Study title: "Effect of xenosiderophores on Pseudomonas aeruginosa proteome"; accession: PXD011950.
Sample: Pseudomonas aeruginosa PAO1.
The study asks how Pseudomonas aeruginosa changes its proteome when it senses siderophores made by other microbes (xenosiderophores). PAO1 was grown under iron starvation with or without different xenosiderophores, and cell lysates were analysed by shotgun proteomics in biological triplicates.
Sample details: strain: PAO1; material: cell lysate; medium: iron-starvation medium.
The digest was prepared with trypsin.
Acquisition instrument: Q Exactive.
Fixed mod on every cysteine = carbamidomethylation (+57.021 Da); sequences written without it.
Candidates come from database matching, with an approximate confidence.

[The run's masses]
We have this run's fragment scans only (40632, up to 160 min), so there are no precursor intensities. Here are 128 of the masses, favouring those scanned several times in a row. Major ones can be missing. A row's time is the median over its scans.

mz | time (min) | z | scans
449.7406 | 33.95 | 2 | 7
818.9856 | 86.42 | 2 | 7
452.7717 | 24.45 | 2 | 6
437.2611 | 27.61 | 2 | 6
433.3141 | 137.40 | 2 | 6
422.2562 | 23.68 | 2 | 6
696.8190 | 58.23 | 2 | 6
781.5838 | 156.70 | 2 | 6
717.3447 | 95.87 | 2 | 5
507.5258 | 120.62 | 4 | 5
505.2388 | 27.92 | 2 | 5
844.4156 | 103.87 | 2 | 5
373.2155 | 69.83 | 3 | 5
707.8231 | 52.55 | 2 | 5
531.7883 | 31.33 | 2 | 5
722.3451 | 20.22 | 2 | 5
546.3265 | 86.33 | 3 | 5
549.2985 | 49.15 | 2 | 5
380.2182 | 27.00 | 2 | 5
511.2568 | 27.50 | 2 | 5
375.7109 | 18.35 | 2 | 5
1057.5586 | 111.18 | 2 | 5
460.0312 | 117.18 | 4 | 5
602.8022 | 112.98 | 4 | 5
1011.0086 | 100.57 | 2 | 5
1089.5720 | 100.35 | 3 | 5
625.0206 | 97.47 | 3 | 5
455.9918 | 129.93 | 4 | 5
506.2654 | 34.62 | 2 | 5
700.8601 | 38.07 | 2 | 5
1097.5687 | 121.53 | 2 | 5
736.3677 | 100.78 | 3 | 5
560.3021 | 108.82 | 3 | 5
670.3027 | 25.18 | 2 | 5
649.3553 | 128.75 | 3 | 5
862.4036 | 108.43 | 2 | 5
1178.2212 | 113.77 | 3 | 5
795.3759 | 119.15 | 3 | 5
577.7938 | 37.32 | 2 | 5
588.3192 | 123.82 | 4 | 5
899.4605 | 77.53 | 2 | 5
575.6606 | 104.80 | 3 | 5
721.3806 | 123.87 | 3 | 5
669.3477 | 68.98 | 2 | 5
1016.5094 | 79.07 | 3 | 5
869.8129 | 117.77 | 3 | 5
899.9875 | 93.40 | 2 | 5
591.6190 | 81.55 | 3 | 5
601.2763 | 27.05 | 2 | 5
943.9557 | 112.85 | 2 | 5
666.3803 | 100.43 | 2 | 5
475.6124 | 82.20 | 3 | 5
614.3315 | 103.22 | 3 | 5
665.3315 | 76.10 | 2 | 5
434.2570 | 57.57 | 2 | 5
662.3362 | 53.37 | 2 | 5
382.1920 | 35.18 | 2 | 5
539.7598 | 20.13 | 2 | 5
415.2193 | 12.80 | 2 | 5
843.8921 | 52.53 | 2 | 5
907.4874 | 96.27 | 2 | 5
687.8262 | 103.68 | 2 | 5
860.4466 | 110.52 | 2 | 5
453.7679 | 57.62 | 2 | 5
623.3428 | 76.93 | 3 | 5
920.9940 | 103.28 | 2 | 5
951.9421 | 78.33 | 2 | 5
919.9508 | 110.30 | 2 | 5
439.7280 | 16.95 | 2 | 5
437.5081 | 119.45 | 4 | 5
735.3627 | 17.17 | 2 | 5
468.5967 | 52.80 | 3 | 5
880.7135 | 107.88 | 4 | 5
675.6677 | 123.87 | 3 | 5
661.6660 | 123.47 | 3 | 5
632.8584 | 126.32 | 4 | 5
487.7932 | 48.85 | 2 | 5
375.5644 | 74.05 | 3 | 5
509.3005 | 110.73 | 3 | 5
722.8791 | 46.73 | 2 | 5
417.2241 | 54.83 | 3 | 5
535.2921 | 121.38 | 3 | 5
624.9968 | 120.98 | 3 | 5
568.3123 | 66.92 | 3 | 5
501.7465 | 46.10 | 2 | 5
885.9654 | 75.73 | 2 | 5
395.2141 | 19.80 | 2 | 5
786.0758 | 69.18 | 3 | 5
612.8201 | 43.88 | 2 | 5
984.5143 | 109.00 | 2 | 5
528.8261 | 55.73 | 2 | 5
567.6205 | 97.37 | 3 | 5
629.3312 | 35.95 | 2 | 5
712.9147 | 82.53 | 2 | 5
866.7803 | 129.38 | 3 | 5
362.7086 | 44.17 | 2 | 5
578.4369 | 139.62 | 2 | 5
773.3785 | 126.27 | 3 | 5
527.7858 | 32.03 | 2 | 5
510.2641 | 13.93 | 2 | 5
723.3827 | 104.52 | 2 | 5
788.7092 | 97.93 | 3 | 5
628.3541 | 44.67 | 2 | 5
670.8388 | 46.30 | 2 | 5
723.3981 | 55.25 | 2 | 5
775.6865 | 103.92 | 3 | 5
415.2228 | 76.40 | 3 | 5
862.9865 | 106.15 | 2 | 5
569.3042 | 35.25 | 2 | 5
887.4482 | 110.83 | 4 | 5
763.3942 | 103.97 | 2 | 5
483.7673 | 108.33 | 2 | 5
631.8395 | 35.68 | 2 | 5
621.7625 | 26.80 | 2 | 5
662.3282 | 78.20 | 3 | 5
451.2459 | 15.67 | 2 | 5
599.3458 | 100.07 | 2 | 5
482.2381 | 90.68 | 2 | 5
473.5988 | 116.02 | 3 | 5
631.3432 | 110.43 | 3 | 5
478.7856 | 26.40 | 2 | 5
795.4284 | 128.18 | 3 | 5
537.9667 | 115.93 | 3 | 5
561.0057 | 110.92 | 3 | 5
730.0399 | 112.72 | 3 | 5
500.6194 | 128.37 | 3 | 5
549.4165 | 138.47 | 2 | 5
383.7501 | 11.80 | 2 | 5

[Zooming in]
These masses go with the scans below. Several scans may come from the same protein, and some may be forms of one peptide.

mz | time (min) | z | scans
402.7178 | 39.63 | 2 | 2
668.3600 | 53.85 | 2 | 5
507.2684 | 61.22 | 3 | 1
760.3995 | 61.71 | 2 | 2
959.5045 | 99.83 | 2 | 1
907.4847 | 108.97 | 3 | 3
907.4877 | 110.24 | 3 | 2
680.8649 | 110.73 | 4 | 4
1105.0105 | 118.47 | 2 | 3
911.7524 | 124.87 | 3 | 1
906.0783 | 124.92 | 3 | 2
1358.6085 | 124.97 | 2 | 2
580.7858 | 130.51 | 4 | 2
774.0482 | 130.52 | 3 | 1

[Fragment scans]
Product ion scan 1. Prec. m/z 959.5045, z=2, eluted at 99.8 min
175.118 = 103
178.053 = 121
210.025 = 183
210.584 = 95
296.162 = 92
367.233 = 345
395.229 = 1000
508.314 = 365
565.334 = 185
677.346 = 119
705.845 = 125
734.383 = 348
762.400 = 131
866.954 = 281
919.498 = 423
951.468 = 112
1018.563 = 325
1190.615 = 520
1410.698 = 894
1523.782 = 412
Sequence: [-17.0265]-QALVIGYGDVGKGSSQSLR
Conf.: almost certain
Ions assigned: 175.118 -> y1 +R; 734.383 -> y7; 919.498 -> y9 +GK; 1018.563 -> y10 +V; 1190.615 -> y12 +GD; 1410.698 -> y14 +GY; 705.845 -> y14++; 1523.782 -> y15 +I; 762.400 -> y15++; 296.162 -> b3 +[-17.0265]-QAL; 395.229 -> b4 +V; 508.314 -> b5 +I; 565.334 -> b6 +G; 367.233 -> a4

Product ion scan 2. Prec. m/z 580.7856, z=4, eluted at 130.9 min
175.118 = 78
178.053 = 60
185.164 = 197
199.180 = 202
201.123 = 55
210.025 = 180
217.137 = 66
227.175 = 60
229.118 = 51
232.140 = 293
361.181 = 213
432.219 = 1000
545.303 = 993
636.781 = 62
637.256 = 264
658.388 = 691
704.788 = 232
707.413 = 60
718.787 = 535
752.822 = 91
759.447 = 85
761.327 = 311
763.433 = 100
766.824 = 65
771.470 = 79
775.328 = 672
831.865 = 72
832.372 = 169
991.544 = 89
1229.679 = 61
Sequence: TGKDGFDAHNDDYLILLAEGR
Conf.: highly likely
Ions assigned: 175.118 -> y1 +R; 232.140 -> y2 +G; 361.181 -> y3 +E; 432.219 -> y4 +A; 545.303 -> y5 +L; 658.388 -> y6 +L; 771.470 -> y7 +I; 637.256 -> b12++; 718.787 -> b13++ +Y; 775.328 -> b14++ +L; 831.865 -> b15++ +I; 199.180 -> int. LI-CO; 227.175 -> int. LI

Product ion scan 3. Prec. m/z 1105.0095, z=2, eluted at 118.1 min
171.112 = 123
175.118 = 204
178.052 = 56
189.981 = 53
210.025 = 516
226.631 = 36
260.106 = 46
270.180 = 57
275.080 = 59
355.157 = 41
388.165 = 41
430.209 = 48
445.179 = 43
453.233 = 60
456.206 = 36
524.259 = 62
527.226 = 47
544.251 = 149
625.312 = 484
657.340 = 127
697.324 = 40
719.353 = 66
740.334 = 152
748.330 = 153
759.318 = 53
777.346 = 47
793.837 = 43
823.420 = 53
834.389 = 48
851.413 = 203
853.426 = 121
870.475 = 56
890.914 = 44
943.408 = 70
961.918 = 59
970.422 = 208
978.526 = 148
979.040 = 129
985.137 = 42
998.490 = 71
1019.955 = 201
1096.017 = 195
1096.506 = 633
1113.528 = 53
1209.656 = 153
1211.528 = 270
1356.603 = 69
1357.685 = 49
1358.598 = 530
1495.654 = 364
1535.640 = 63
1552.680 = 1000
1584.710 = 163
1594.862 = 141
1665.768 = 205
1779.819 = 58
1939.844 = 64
Sequence: AVVCNIGHFDNEIDTAFMR
Conf.: almost certain
Ions assigned: 175.118 -> y1 +R; 453.233 -> y3 +FM; 524.259 -> y4 +A; 625.312 -> y5 +T; 740.334 -> y6 +D; 853.426 -> y7 +I; 1096.506 -> y9 +NE; 1211.528 -> y10 +D; 1358.598 -> y11 +F; 1495.654 -> y12 +H; 748.330 -> y12++; 1552.680 -> y13 +G; 1665.768 -> y14 +I; 1779.819 -> y15 +N; 1939.844 -> y16 +C; 970.422 -> y16++; 1019.955 -> y17++ +V; 171.112 -> b2 +AV; 270.180 -> b3 +V; 430.209 -> b4 +C; 544.251 -> b5 +N; 657.340 -> b6 +I; 851.413 -> b8 +GH; 998.490 -> b9 +F; 1113.528 -> b10 +D; 1356.603 -> b12 +NE; 1584.710 -> b14 +ID; 1535.640 -> y13-NH3; 961.918 -> y16-NH3++; 527.226 -> b5-NH3; 697.324 -> b7-NH3; 834.389 -> b8-NH3; 823.420 -> a8; 1096.017 -> prec-H2O++; 260.106 -> int. VC; 275.080 -> int. CN; 388.165 -> int. CNI

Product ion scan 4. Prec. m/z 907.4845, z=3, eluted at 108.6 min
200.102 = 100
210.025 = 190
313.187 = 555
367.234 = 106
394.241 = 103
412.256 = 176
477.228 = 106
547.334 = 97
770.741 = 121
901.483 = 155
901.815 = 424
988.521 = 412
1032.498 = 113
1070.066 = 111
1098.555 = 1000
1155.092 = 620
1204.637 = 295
Sequence: QALVIGYGDVGKGSSQSLRQEGMIVK
Conf.: highly likely
Ions assigned: 547.334 -> y5; 988.521 -> y19++; 1070.066 -> y20++ +Y; 1098.555 -> y21++ +G; 1155.092 -> y22++ +I; 1204.637 -> y23++ +V; 200.102 -> b2 +QA; 313.187 -> b3 +L; 412.256 -> b4 +V; 394.241 -> b4-H2O; 901.483 -> prec-H2O+++; 901.815 -> prec-NH3+++

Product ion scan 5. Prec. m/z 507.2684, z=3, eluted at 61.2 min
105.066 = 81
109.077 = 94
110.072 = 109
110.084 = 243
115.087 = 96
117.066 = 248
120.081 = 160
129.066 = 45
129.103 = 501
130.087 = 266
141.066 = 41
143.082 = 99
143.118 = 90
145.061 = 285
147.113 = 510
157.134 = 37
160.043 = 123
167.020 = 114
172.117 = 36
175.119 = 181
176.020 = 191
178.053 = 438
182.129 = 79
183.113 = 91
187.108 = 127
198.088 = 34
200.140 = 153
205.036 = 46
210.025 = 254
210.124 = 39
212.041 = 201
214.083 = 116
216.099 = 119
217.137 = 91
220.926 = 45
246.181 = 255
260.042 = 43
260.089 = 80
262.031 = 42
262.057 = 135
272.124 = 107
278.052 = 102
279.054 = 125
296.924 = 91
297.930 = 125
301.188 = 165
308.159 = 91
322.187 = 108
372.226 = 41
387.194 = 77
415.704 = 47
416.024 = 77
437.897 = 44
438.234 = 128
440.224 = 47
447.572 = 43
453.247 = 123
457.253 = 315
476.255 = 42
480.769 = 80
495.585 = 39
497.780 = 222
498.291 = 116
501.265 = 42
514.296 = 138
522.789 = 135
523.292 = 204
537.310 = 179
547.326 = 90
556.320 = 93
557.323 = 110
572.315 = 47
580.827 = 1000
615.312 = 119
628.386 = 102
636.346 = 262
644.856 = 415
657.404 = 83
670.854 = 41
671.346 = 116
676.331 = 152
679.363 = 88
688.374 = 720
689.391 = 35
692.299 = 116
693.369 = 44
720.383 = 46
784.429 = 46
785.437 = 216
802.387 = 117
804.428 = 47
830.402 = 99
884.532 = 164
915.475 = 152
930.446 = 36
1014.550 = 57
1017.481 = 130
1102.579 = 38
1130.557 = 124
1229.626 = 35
Sequence: GSSQSLRQEGMIVK
Conf.: almost certain
Ions assigned: 147.113 -> y1 +K; 246.181 -> y2 +V; 547.326 -> y5 +GMI; 804.428 -> y7 +QE; 480.769 -> y8++ +R; 537.310 -> y9++ +L; 580.827 -> y10++ +S; 644.856 -> y11++ +Q; 688.374 -> y12++ +S; 145.061 -> b2 +GS; 129.103 -> y1-H2O; 130.087 -> y1-NH3; 572.315 -> y10-NH3++; 636.346 -> y11-NH3++; 679.363 -> y12-H2O++; 214.083 -> b3-H2O; 117.066 -> a2; 501.265 -> prec-H2O+++

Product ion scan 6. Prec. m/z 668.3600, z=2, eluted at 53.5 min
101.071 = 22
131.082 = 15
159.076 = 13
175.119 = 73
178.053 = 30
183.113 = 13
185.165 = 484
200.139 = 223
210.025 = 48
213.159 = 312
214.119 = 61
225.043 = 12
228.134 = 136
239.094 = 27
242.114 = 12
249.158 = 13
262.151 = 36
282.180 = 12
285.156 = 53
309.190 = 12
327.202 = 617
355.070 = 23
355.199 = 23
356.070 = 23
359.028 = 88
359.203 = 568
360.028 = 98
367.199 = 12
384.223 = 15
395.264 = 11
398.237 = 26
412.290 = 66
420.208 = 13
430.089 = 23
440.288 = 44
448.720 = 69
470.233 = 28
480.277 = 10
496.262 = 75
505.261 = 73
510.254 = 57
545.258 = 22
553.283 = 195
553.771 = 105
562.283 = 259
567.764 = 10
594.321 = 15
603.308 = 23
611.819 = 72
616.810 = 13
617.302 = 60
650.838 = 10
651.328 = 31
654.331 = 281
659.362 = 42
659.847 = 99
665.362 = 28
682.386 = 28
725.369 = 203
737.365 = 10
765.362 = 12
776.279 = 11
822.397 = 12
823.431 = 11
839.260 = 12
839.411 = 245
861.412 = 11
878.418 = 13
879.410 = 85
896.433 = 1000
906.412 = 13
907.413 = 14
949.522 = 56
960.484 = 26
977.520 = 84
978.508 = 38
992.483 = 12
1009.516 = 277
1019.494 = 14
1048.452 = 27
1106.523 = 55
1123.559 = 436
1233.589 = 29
Sequence: LVNLGNATGHPSR
Conf.: almost certain
Ions assigned: 175.119 -> y1 +R; 262.151 -> y2 +S; 359.203 -> y3 +P; 496.262 -> y4 +H; 553.283 -> y5 +G; 654.331 -> y6 +T; 725.369 -> y7 +A; 839.411 -> y8 +N; 420.208 -> y8++; 896.433 -> y9 +G; 448.720 -> y9++; 1009.516 -> y10 +L; 505.261 -> y10++; 1123.559 -> y11 +N; 562.283 -> y11++; 611.819 -> y12++ +V; 213.159 -> b2 +LV; 327.202 -> b3 +N; 440.288 -> b4 +L; 682.386 -> b7 +GNA; 977.520 -> b10 +TGH; 878.418 -> y9-H2O; 879.410 -> y9-NH3; 992.483 -> y10-NH3; 1106.523 -> y11-NH3; 553.771 -> y11-NH3++; 603.308 -> y12-NH3++; 309.190 -> b3-H2O; 480.277 -> b5-NH3; 594.321 -> b6-NH3; 665.362 -> b7-NH3; 823.431 -> b9-NH3; 960.484 -> b10-NH3; 185.165 -> a2; 412.290 -> a4; 949.522 -> a10; 659.847 -> prec-NH3++; 131.082 -> int. TG-CO; 159.076 -> int. TG; 200.139 -> int. NL-CO; 214.119 -> int. VN; 228.134 -> int. NL; 285.156 -> int. NLG; 384.223 -> int. VNLG

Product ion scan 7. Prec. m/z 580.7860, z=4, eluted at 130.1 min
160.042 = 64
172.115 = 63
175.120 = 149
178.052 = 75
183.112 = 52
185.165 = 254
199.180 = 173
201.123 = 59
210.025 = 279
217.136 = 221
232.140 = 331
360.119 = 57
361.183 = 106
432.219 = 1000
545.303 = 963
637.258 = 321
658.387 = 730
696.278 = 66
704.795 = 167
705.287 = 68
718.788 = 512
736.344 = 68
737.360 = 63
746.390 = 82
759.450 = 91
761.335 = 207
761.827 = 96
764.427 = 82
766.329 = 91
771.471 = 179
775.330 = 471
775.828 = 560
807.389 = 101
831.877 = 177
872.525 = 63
The same precursor as scan 2. The peaks in common include scan 2's b15++, y1, y2, y3, y4, y5, y6 and y7.
Sequence: TGKDGFDAHNDDYLILLAEGR
Conf.: highly likely
Ions assigned: 175.120 -> y1 +R; 232.140 -> y2 +G; 361.183 -> y3 +E; 432.219 -> y4 +A; 545.303 -> y5 +L; 658.387 -> y6 +L; 771.471 -> y7 +I; 637.258 -> b12++; 718.788 -> b13++ +Y; 775.330 -> b14++ +L; 831.877 -> b15++ +I; 766.329 -> b14-H2O++; 775.828 -> b14++ 13C

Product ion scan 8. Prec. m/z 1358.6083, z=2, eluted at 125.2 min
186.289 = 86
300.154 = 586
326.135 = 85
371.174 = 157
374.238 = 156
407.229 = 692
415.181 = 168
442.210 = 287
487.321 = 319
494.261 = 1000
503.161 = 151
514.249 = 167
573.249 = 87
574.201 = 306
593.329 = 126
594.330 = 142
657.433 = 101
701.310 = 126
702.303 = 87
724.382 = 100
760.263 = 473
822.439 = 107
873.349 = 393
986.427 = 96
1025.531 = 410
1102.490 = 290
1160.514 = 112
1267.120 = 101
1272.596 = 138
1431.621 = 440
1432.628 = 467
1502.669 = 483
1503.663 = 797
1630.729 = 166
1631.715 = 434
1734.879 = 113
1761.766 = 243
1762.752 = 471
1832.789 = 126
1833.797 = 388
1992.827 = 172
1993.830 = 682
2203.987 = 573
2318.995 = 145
Sequence: VAEVDPICAMQACMDGFEVVSPYK
Conf.: almost certain
Ions assigned: 407.229 -> y3 +PYK; 494.261 -> y4 +S; 593.329 -> y5 +V; 1025.531 -> y9; 1431.621 -> y12 +CMD; 1502.669 -> y13 +A; 1630.729 -> y14 +Q; 1761.766 -> y15 +M; 1832.789 -> y16 +A; 1992.827 -> y17 +C; 300.154 -> b3 +VAE; 514.249 -> b5 +VD; 724.382 -> b7 +PI; 371.174 -> int. PIC; 415.181 -> int. AEVD; 442.210 -> int. PICA; 573.249 -> int. PICAM; 701.310 -> int. PICAMQ; 1432.628 -> y12 13C; 1503.663 -> y13 13C

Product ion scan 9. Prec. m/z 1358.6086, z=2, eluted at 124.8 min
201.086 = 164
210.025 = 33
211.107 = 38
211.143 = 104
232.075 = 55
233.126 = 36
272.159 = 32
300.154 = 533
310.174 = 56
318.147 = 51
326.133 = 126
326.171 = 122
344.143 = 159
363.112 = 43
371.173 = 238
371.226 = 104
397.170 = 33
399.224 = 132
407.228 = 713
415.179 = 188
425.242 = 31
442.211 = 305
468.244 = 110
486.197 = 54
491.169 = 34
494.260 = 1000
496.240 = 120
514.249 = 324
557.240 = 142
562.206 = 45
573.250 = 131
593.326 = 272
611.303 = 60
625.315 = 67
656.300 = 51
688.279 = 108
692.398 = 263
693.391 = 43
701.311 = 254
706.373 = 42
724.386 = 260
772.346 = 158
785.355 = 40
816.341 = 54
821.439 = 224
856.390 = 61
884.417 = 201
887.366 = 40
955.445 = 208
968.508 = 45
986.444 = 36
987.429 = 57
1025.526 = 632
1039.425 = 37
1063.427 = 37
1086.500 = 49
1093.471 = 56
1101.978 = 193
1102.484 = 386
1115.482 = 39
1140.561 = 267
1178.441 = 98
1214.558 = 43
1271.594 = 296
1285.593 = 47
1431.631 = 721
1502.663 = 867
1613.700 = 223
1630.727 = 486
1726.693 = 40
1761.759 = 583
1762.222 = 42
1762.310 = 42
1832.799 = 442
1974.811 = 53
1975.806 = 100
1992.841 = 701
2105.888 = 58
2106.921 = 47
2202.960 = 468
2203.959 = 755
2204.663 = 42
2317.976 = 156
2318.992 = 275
Same precursor as scan 8 and at about the same time. The peaks in common include scan 8's y5, y9, y12, y13, y14, y15, y16 and y17.
Sequence: VAEVDPICAMQACMDGFEVVSPYK
Conf.: almost certain
Ions assigned: 310.174 -> y2 +YK; 407.228 -> y3 +P; 494.260 -> y4 +S; 593.326 -> y5 +V; 692.398 -> y6 +V; 821.439 -> y7 +E; 968.508 -> y8 +F; 1025.526 -> y9 +G; 1140.561 -> y10 +D; 1271.594 -> y11 +M; 1431.631 -> y12 +C; 1502.663 -> y13 +A; 1630.727 -> y14 +Q; 1761.759 -> y15 +M; 1832.799 -> y16 +A; 1992.841 -> y17 +C; 2105.888 -> y18 +I; 2202.960 -> y19 +P; 1101.978 -> y19++; 2317.976 -> y20 +D; 300.154 -> b3 +VAE; 399.224 -> b4 +V; 514.249 -> b5 +D; 611.303 -> b6 +P; 724.386 -> b7 +I; 884.417 -> b8 +C; 955.445 -> b9 +A; 1086.500 -> b10 +M; 1214.558 -> b11 +Q; 1285.593 -> b12 +A; 1613.700 -> y14-NH3; 1974.811 -> y17-H2O; 1975.806 -> y17-NH3; 1093.471 -> y19-NH3++; 496.240 -> b5-H2O; 706.373 -> b7-H2O; 272.159 -> a3; 371.226 -> a4; 201.086 -> int. AE; 211.143 -> int. PI; 232.075 -> int. CA; 326.133 -> int. EVD-H2O; 326.171 -> int. DPI; 344.143 -> int. EVD; 363.112 -> int. CAM; 371.173 -> int. PIC; 415.179 -> int. AEVD; 425.242 -> int. VDPI; 442.211 -> int. PICA; 573.250 -> int. PICAM; 701.311 -> int. PICAMQ; 1102.484 -> y19++ 13C; 2203.959 -> y19 13C; 2318.992 -> y20 13C

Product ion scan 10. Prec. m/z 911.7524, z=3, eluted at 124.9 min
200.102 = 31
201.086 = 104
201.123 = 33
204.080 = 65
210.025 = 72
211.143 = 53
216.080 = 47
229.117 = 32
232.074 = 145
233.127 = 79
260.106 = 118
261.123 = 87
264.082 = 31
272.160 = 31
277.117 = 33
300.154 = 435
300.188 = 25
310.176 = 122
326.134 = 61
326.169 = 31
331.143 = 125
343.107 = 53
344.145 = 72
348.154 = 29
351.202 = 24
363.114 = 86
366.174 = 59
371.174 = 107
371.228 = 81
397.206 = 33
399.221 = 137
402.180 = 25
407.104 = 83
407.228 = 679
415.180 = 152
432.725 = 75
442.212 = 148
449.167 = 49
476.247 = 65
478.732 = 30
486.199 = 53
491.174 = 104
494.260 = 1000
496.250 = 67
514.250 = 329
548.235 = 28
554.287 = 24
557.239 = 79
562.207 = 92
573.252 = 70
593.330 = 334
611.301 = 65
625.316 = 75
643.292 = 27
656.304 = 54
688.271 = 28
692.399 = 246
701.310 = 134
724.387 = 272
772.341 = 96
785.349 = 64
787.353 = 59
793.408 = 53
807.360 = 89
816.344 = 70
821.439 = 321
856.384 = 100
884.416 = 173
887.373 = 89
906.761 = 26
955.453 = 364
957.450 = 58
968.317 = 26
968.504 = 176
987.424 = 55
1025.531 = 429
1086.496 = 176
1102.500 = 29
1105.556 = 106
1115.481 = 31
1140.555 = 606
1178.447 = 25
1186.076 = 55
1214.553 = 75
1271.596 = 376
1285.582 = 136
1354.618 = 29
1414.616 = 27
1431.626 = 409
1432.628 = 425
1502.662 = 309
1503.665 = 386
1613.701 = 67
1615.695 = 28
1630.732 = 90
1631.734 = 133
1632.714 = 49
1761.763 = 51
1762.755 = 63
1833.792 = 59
Sequence: VAEVDPICAM[+15.9949]QACMDGFEVVSPYK picked at isotope +1
Conf.: highly likely
Ions assigned: 310.176 -> y2 +YK; 407.228 -> y3 +P; 494.260 -> y4 +S; 593.330 -> y5 +V; 692.399 -> y6 +V; 821.439 -> y7 +E; 968.504 -> y8 +F; 1025.531 -> y9 +G; 1140.555 -> y10 +D; 1271.596 -> y11 +M; 1431.626 -> y12 +C; 1502.662 -> y13 +A; 1630.732 -> y14 +Q; 300.154 -> b3 +VAE; 399.221 -> b4 +V; 514.250 -> b5 +D; 611.301 -> b6 +P; 724.387 -> b7 +I; 884.416 -> b8 +C; 955.453 -> b9 +A; 476.247 -> y4-H2O; 1613.701 -> y14-NH3; 272.160 -> a3; 371.228 -> a4; 200.102 -> int. QA; 201.086 -> int. AE; 201.123 -> int. EV-CO; 204.080 -> int. CA-CO; 211.143 -> int. PI; 229.117 -> int. EV; 232.074 -> int. CA; 233.127 -> int. PY-CO; 261.123 -> int. PY; 277.117 -> int. FE; 326.134 -> int. EVD-H2O; 326.169 -> int. DPI; 344.145 -> int. EVD; 348.154 -> int. SPY; 363.114 -> int. ACM; 371.174 -> int. PIC; 407.104 -> int. CMD; 415.180 -> int. AEVD; 442.212 -> int. PICA; 449.167 -> int. DGFE; 486.199 -> int. DPIC; 491.174 -> int. QACM; 1432.628 -> y12 13C; 1503.665 -> y13 13C; 1631.734 -> y14 13C

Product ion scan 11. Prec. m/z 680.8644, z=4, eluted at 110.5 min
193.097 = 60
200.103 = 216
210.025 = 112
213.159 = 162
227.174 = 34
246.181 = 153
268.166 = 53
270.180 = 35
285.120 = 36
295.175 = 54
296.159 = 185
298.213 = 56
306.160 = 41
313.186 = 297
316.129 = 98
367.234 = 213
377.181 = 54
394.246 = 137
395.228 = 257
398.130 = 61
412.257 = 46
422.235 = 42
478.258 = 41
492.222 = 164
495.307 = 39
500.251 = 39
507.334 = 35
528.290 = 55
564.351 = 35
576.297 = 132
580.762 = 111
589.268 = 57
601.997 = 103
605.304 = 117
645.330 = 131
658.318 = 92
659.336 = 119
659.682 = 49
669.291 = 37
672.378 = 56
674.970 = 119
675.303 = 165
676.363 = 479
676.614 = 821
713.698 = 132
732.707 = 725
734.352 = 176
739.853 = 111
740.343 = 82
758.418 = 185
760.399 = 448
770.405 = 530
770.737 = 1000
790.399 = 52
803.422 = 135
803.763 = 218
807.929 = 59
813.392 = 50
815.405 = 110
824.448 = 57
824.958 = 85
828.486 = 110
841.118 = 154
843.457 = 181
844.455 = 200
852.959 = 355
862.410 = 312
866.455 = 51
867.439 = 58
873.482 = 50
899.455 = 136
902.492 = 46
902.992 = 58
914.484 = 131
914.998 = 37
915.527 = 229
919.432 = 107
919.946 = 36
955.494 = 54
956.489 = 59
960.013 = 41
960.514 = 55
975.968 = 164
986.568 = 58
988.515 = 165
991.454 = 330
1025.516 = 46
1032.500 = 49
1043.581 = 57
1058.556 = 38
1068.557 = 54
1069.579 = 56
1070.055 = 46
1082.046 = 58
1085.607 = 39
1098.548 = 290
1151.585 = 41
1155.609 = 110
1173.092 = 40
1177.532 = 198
Same neutral mass as scan 4, in a different charge state, but 2 min later. Recurring here: that scan's b2, b3, b4, y19++, y20++ and y21++.
Sequence: QALVIGYGDVGKGSSQSLRQEGMIVK
Conf.: almost certain
Ions assigned: 246.181 -> y2 +VK; 676.363 -> y6; 960.514 -> y8 +RQ; 760.399 -> y14++; 824.448 -> y15++ +K; 852.959 -> y16++ +G; 902.492 -> y17++ +V; 601.997 -> y17+++; 960.013 -> y18++ +D; 988.515 -> y19++ +G; 659.336 -> y19+++; 1070.055 -> y20++ +Y; 713.698 -> y20+++; 1098.548 -> y21++ +G; 732.707 -> y21+++; 770.405 -> y22+++ +I; 803.422 -> y23+++ +V; 841.118 -> y24+++ +L; 200.103 -> b2 +QA; 313.186 -> b3 +L; 412.257 -> b4 +V; 844.455 -> y16-NH3++; 295.175 -> b3-H2O; 296.159 -> b3-NH3; 394.246 -> b4-H2O; 395.228 -> b4-NH3; 507.334 -> b5-H2O; 564.351 -> b6-H2O; 899.455 -> b9-H2O; 815.405 -> b17-H2O++; 1173.092 -> b23-NH3++; 676.614 -> prec-NH3++++; 213.159 -> int. LV; 270.180 -> int. VIG; 770.737 -> y22+++ 13C; 803.763 -> y23+++ 13C; 902.992 -> y17++ 13C

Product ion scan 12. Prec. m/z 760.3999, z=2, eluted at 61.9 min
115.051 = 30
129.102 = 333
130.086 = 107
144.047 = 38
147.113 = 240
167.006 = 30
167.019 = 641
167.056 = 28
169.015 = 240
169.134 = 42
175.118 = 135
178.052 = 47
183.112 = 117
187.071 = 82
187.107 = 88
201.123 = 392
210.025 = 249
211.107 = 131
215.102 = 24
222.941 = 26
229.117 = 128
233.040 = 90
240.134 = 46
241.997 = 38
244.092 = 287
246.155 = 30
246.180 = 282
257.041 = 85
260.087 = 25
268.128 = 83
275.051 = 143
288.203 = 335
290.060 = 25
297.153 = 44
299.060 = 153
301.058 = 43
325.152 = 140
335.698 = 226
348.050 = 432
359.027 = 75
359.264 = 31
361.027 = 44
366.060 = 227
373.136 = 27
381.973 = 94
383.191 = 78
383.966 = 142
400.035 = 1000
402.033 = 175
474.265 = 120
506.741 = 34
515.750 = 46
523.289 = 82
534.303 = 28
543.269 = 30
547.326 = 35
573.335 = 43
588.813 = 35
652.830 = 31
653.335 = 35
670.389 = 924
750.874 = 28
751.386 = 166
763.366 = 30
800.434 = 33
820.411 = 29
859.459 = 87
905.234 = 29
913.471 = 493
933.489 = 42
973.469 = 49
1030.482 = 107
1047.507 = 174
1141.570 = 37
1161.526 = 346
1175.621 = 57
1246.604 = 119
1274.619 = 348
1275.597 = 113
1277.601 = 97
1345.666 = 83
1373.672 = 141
Same neutral mass as scan 5, at another charge. The peaks in common include scan 5's y1, y2 and y5.
Sequence: GSSQSLRQEGMIVK
Conf.: highly likely
Ions assigned: 147.113 -> y1 +K; 246.180 -> y2 +V; 359.264 -> y3 +I; 547.326 -> y5 +GM; 973.469 -> b9; 1030.482 -> b10 +G; 515.750 -> b10++; 1161.526 -> b11 +M; 1274.619 -> b12 +I; 1373.672 -> b13 +V; 129.102 -> y1-H2O; 130.086 -> y1-NH3; 506.741 -> b10-H2O++; 751.386 -> prec-H2O++

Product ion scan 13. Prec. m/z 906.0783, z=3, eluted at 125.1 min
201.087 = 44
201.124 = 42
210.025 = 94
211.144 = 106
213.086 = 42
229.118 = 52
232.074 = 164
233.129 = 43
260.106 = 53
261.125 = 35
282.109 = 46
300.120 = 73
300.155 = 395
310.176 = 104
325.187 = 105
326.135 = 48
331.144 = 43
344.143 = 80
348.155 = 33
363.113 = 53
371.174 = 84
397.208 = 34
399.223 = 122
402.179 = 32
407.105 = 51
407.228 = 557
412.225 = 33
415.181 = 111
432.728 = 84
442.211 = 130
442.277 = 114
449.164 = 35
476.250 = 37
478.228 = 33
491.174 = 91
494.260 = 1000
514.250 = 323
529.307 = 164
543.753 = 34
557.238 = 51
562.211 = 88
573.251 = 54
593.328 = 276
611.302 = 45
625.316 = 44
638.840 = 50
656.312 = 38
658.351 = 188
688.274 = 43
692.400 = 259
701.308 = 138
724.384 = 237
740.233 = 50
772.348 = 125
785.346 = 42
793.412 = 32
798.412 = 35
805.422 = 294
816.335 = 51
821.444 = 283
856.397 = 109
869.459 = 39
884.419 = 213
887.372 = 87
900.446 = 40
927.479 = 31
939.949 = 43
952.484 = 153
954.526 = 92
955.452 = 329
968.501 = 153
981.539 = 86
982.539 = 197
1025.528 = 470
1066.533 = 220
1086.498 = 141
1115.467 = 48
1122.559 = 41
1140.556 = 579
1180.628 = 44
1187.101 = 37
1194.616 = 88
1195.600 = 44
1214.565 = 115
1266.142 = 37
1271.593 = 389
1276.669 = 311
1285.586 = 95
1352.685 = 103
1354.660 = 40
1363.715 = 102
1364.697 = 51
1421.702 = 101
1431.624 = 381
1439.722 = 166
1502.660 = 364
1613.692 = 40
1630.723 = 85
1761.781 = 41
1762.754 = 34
The same neutral mass as scan 9, in a different charge state and at about the same time. Recurring here: scan 9's y7, y8, y9, y10, y11, y12, y13 and y14.
Sequence: VAEVDPICAMQACMDGFEVVSPYK
Conf.: almost certain
Ions assigned: 310.176 -> y2 +YK; 407.228 -> y3 +P; 494.260 -> y4 +S; 593.328 -> y5 +V; 692.400 -> y6 +V; 821.444 -> y7 +E; 968.501 -> y8 +F; 1025.528 -> y9 +G; 1140.556 -> y10 +D; 1271.593 -> y11 +M; 1431.624 -> y12 +C; 1502.660 -> y13 +A; 1630.723 -> y14 +Q; 300.155 -> b3 +VAE; 399.223 -> b4 +V; 514.250 -> b5 +D; 611.302 -> b6 +P; 724.384 -> b7 +I; 884.419 -> b8 +C; 955.452 -> b9 +A; 1086.498 -> b10 +M; 1285.586 -> b12 +QA; 476.250 -> y4-H2O; 1613.692 -> y14-NH3; 201.087 -> int. AE; 201.124 -> int. EV-CO; 211.144 -> int. PI; 213.086 -> int. DP; 229.118 -> int. EV; 232.074 -> int. CA; 233.129 -> int. PY-CO; 260.106 -> int. MQ; 261.125 -> int. PY; 326.135 -> int. EVD-H2O; 331.144 -> int. AMQ; 344.143 -> int. EVD; 348.155 -> int. SPY; 363.113 -> int. CAM; 371.174 -> int. PIC; 402.179 -> int. AMQA; 407.105 -> int. CMD; 415.181 -> int. AEVD; 442.211 -> int. PICA; 449.164 -> int. DGFE; 491.174 -> int. CAMQ; 573.251 -> int. PICAM; 701.308 -> int. PICAMQ

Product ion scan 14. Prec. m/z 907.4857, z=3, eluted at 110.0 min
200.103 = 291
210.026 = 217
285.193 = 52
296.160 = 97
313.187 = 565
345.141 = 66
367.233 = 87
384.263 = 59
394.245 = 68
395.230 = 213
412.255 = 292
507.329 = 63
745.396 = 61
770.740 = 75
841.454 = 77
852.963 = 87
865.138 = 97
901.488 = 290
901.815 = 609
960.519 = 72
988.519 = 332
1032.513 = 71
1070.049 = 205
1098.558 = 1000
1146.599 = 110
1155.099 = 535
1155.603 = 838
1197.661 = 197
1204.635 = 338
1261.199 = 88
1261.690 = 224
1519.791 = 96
Same precursor as scan 4. Recurring here: that scan's b2, b3, b4, y19++, y20++, y21++, y22++ and y23++.
Sequence: QALVIGYGDVGKGSSQSLRQEGMIVK
Conf.: highly likely
Ions assigned: 1519.791 -> y14; 852.963 -> y16++ +GK; 988.519 -> y19++ +GDV; 1070.049 -> y20++ +Y; 1098.558 -> y21++ +G; 1155.099 -> y22++ +I; 1204.635 -> y23++ +V; 200.103 -> b2 +QA; 313.187 -> b3 +L; 412.255 -> b4 +V; 296.160 -> b3-NH3; 394.245 -> b4-H2O; 395.230 -> b4-NH3; 507.329 -> b5-H2O; 285.193 -> a3; 384.263 -> a4; 901.488 -> prec-H2O+++; 901.815 -> prec-NH3+++; 1155.603 -> y22++ 13C

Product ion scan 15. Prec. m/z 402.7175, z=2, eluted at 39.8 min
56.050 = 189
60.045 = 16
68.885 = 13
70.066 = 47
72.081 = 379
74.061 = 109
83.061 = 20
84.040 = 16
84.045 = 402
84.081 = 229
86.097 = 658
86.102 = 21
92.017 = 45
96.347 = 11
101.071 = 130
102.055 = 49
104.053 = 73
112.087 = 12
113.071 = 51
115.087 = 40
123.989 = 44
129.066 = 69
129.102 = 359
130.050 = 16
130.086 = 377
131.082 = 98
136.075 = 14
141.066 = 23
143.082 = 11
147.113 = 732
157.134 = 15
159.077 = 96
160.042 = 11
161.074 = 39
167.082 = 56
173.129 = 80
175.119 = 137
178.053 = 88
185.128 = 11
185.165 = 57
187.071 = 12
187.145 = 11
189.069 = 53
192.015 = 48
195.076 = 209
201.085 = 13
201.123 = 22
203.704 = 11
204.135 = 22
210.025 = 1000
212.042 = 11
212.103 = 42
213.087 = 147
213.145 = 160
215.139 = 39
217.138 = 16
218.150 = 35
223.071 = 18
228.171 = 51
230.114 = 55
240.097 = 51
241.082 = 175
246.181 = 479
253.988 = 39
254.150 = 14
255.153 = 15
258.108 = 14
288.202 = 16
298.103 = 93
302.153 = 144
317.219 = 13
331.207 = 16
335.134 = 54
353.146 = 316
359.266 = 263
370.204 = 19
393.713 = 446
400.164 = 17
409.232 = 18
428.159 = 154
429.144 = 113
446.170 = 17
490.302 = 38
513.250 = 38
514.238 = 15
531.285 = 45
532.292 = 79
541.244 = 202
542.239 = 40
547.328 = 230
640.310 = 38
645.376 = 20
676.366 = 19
Relative to scan 5, the neutral mass is about 715.36 Da lighter. Shared peaks include that scan's y1, y2 and y5.
Sequence: QEGMIVK
Conf.: almost certain
Ions assigned: 147.113 -> y1 +K; 246.181 -> y2 +V; 359.266 -> y3 +I; 490.302 -> y4 +M; 547.328 -> y5 +G; 676.366 -> y6 +E; 258.108 -> b2 +QE; 446.170 -> b4 +GM; 129.102 -> y1-H2O; 130.086 -> y1-NH3; 228.171 -> y2-H2O; 240.097 -> b2-H2O; 241.082 -> b2-NH3; 298.103 -> b3-NH3; 428.159 -> b4-H2O; 429.144 -> b4-NH3; 541.244 -> b5-H2O; 640.310 -> b6-H2O; 101.071 -> a1; 230.114 -> a2; 393.713 -> prec-H2O++; 159.077 -> int. EG-CO; 161.074 -> int. GM-CO; 187.071 -> int. EG; 189.069 -> int. GM; 302.153 -> int. GMI; 72.081 -> imm V; 84.045 -> imm E-H2O; 84.081 -> imm K-NH3; 86.097 -> imm L/I; 102.055 -> imm E; 104.053 -> imm M

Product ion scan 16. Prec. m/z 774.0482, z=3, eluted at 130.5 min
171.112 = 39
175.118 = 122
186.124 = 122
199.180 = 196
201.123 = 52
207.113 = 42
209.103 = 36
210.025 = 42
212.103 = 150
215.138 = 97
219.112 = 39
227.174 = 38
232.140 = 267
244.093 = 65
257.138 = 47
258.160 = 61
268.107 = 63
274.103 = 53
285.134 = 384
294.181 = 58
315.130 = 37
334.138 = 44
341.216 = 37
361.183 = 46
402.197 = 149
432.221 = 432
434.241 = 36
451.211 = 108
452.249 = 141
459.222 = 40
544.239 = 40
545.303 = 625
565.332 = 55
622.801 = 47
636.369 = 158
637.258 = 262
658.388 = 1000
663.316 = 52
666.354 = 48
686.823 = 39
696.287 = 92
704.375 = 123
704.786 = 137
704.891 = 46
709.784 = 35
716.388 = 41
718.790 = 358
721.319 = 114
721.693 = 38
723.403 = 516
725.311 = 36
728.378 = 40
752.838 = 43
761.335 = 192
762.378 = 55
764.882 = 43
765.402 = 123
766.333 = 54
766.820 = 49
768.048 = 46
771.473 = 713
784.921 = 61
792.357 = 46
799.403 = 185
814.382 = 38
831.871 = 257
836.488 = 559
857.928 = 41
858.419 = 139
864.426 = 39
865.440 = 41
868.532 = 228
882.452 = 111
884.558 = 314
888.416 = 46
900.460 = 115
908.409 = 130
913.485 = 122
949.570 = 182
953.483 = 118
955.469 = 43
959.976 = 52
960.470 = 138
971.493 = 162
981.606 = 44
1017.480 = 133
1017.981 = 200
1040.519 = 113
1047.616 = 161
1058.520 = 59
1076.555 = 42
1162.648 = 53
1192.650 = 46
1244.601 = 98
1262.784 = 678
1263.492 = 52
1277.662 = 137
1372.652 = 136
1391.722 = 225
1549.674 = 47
Same neutral mass as scan 7, at another charge and at about the same time. Shared peaks include that scan's b15++, y1, y2, y3, y4, y5, y6 and y7.
Sequence: TGKDGFDAHNDDYLILLAEGR
Conf.: almost certain
Ions assigned: 175.118 -> y1 +R; 232.140 -> y2 +G; 361.183 -> y3 +E; 432.221 -> y4 +A; 545.303 -> y5 +L; 658.388 -> y6 +L; 771.473 -> y7 +I; 884.558 -> y8 +L; 1047.616 -> y9 +Y; 1162.648 -> y10 +D; 1277.662 -> y11 +D; 1391.722 -> y12 +N; 764.882 -> y13++ +H; 857.928 -> y15++ +DA; 959.976 -> y17++ +GF; 1017.480 -> y18++ +D; 402.197 -> b4; 459.222 -> b5 +G; 721.319 -> b7 +FD; 792.357 -> b8 +A; 637.258 -> b12++; 718.790 -> b13++ +Y; 1549.674 -> b14 +L; 831.871 -> b15++ +I; 888.416 -> b16++ +L; 709.784 -> b13-H2O++; 766.333 -> b14-H2O++; 766.820 -> b14-NH3++; 768.048 -> prec-H2O+++; 186.124 -> int. GK; 199.180 -> int. LI-CO; 209.103 -> int. AH; 227.174 -> int. LI; 334.138 -> int. FDA; 1017.981 -> y18++ 13C
Further peaks fit a co-eluting peptide: AYVGHSLATASADQLISALGTFK, charge 3, m/z 774.41; its peaks: 294.181 -> y2; 452.249 -> y4; 565.332 -> y5; 636.369 -> y6; 723.403 -> y7; 728.378 -> b7; 836.488 -> y8; 900.460 -> b9; 949.570 -> y9; 971.493 -> b10; 1058.520 -> b11; 1372.652 -> b14

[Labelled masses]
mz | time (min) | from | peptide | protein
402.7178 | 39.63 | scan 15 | QEGMIVK | ahcY
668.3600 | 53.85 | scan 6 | LVNLGNATGHPSR | ahcY
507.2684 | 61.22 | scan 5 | GSSQSLRQEGMIVK | ahcY
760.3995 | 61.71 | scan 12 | GSSQSLRQEGMIVK | ahcY
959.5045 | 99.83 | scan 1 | [-17.0265]-QALVIGYGDVGKGSSQSLR | ahcY
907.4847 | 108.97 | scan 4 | QALVIGYGDVGKGSSQSLRQEGMIVK | ahcY
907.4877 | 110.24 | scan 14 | QALVIGYGDVGKGSSQSLRQEGMIVK | ahcY
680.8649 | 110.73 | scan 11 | QALVIGYGDVGKGSSQSLRQEGMIVK | ahcY
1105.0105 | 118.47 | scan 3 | AVVCNIGHFDNEIDTAFMR | ahcY
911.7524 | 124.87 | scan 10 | VAEVDPICAM[+15.9949]QACMDGFEVVSPYK picked at isotope +1 | ahcY
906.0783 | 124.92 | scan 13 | VAEVDPICAMQACMDGFEVVSPYK | ahcY
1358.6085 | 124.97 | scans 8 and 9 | VAEVDPICAMQACMDGFEVVSPYK | ahcY
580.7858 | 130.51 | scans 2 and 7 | TGKDGFDAHNDDYLILLAEGR | ahcY
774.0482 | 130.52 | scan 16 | TGKDGFDAHNDDYLILLAEGR | ahcY

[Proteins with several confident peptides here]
- Scans 1, 2, 3, 4, 5, 6, 7, 8, 9, 10, 11, 12, 13, 14, 15 and 16: 8 peptides of Adenosylhomocysteinase (ahcY, Q9I685). These scans cover residues 223-272, 316-334 and 352-385 of its 469 residues.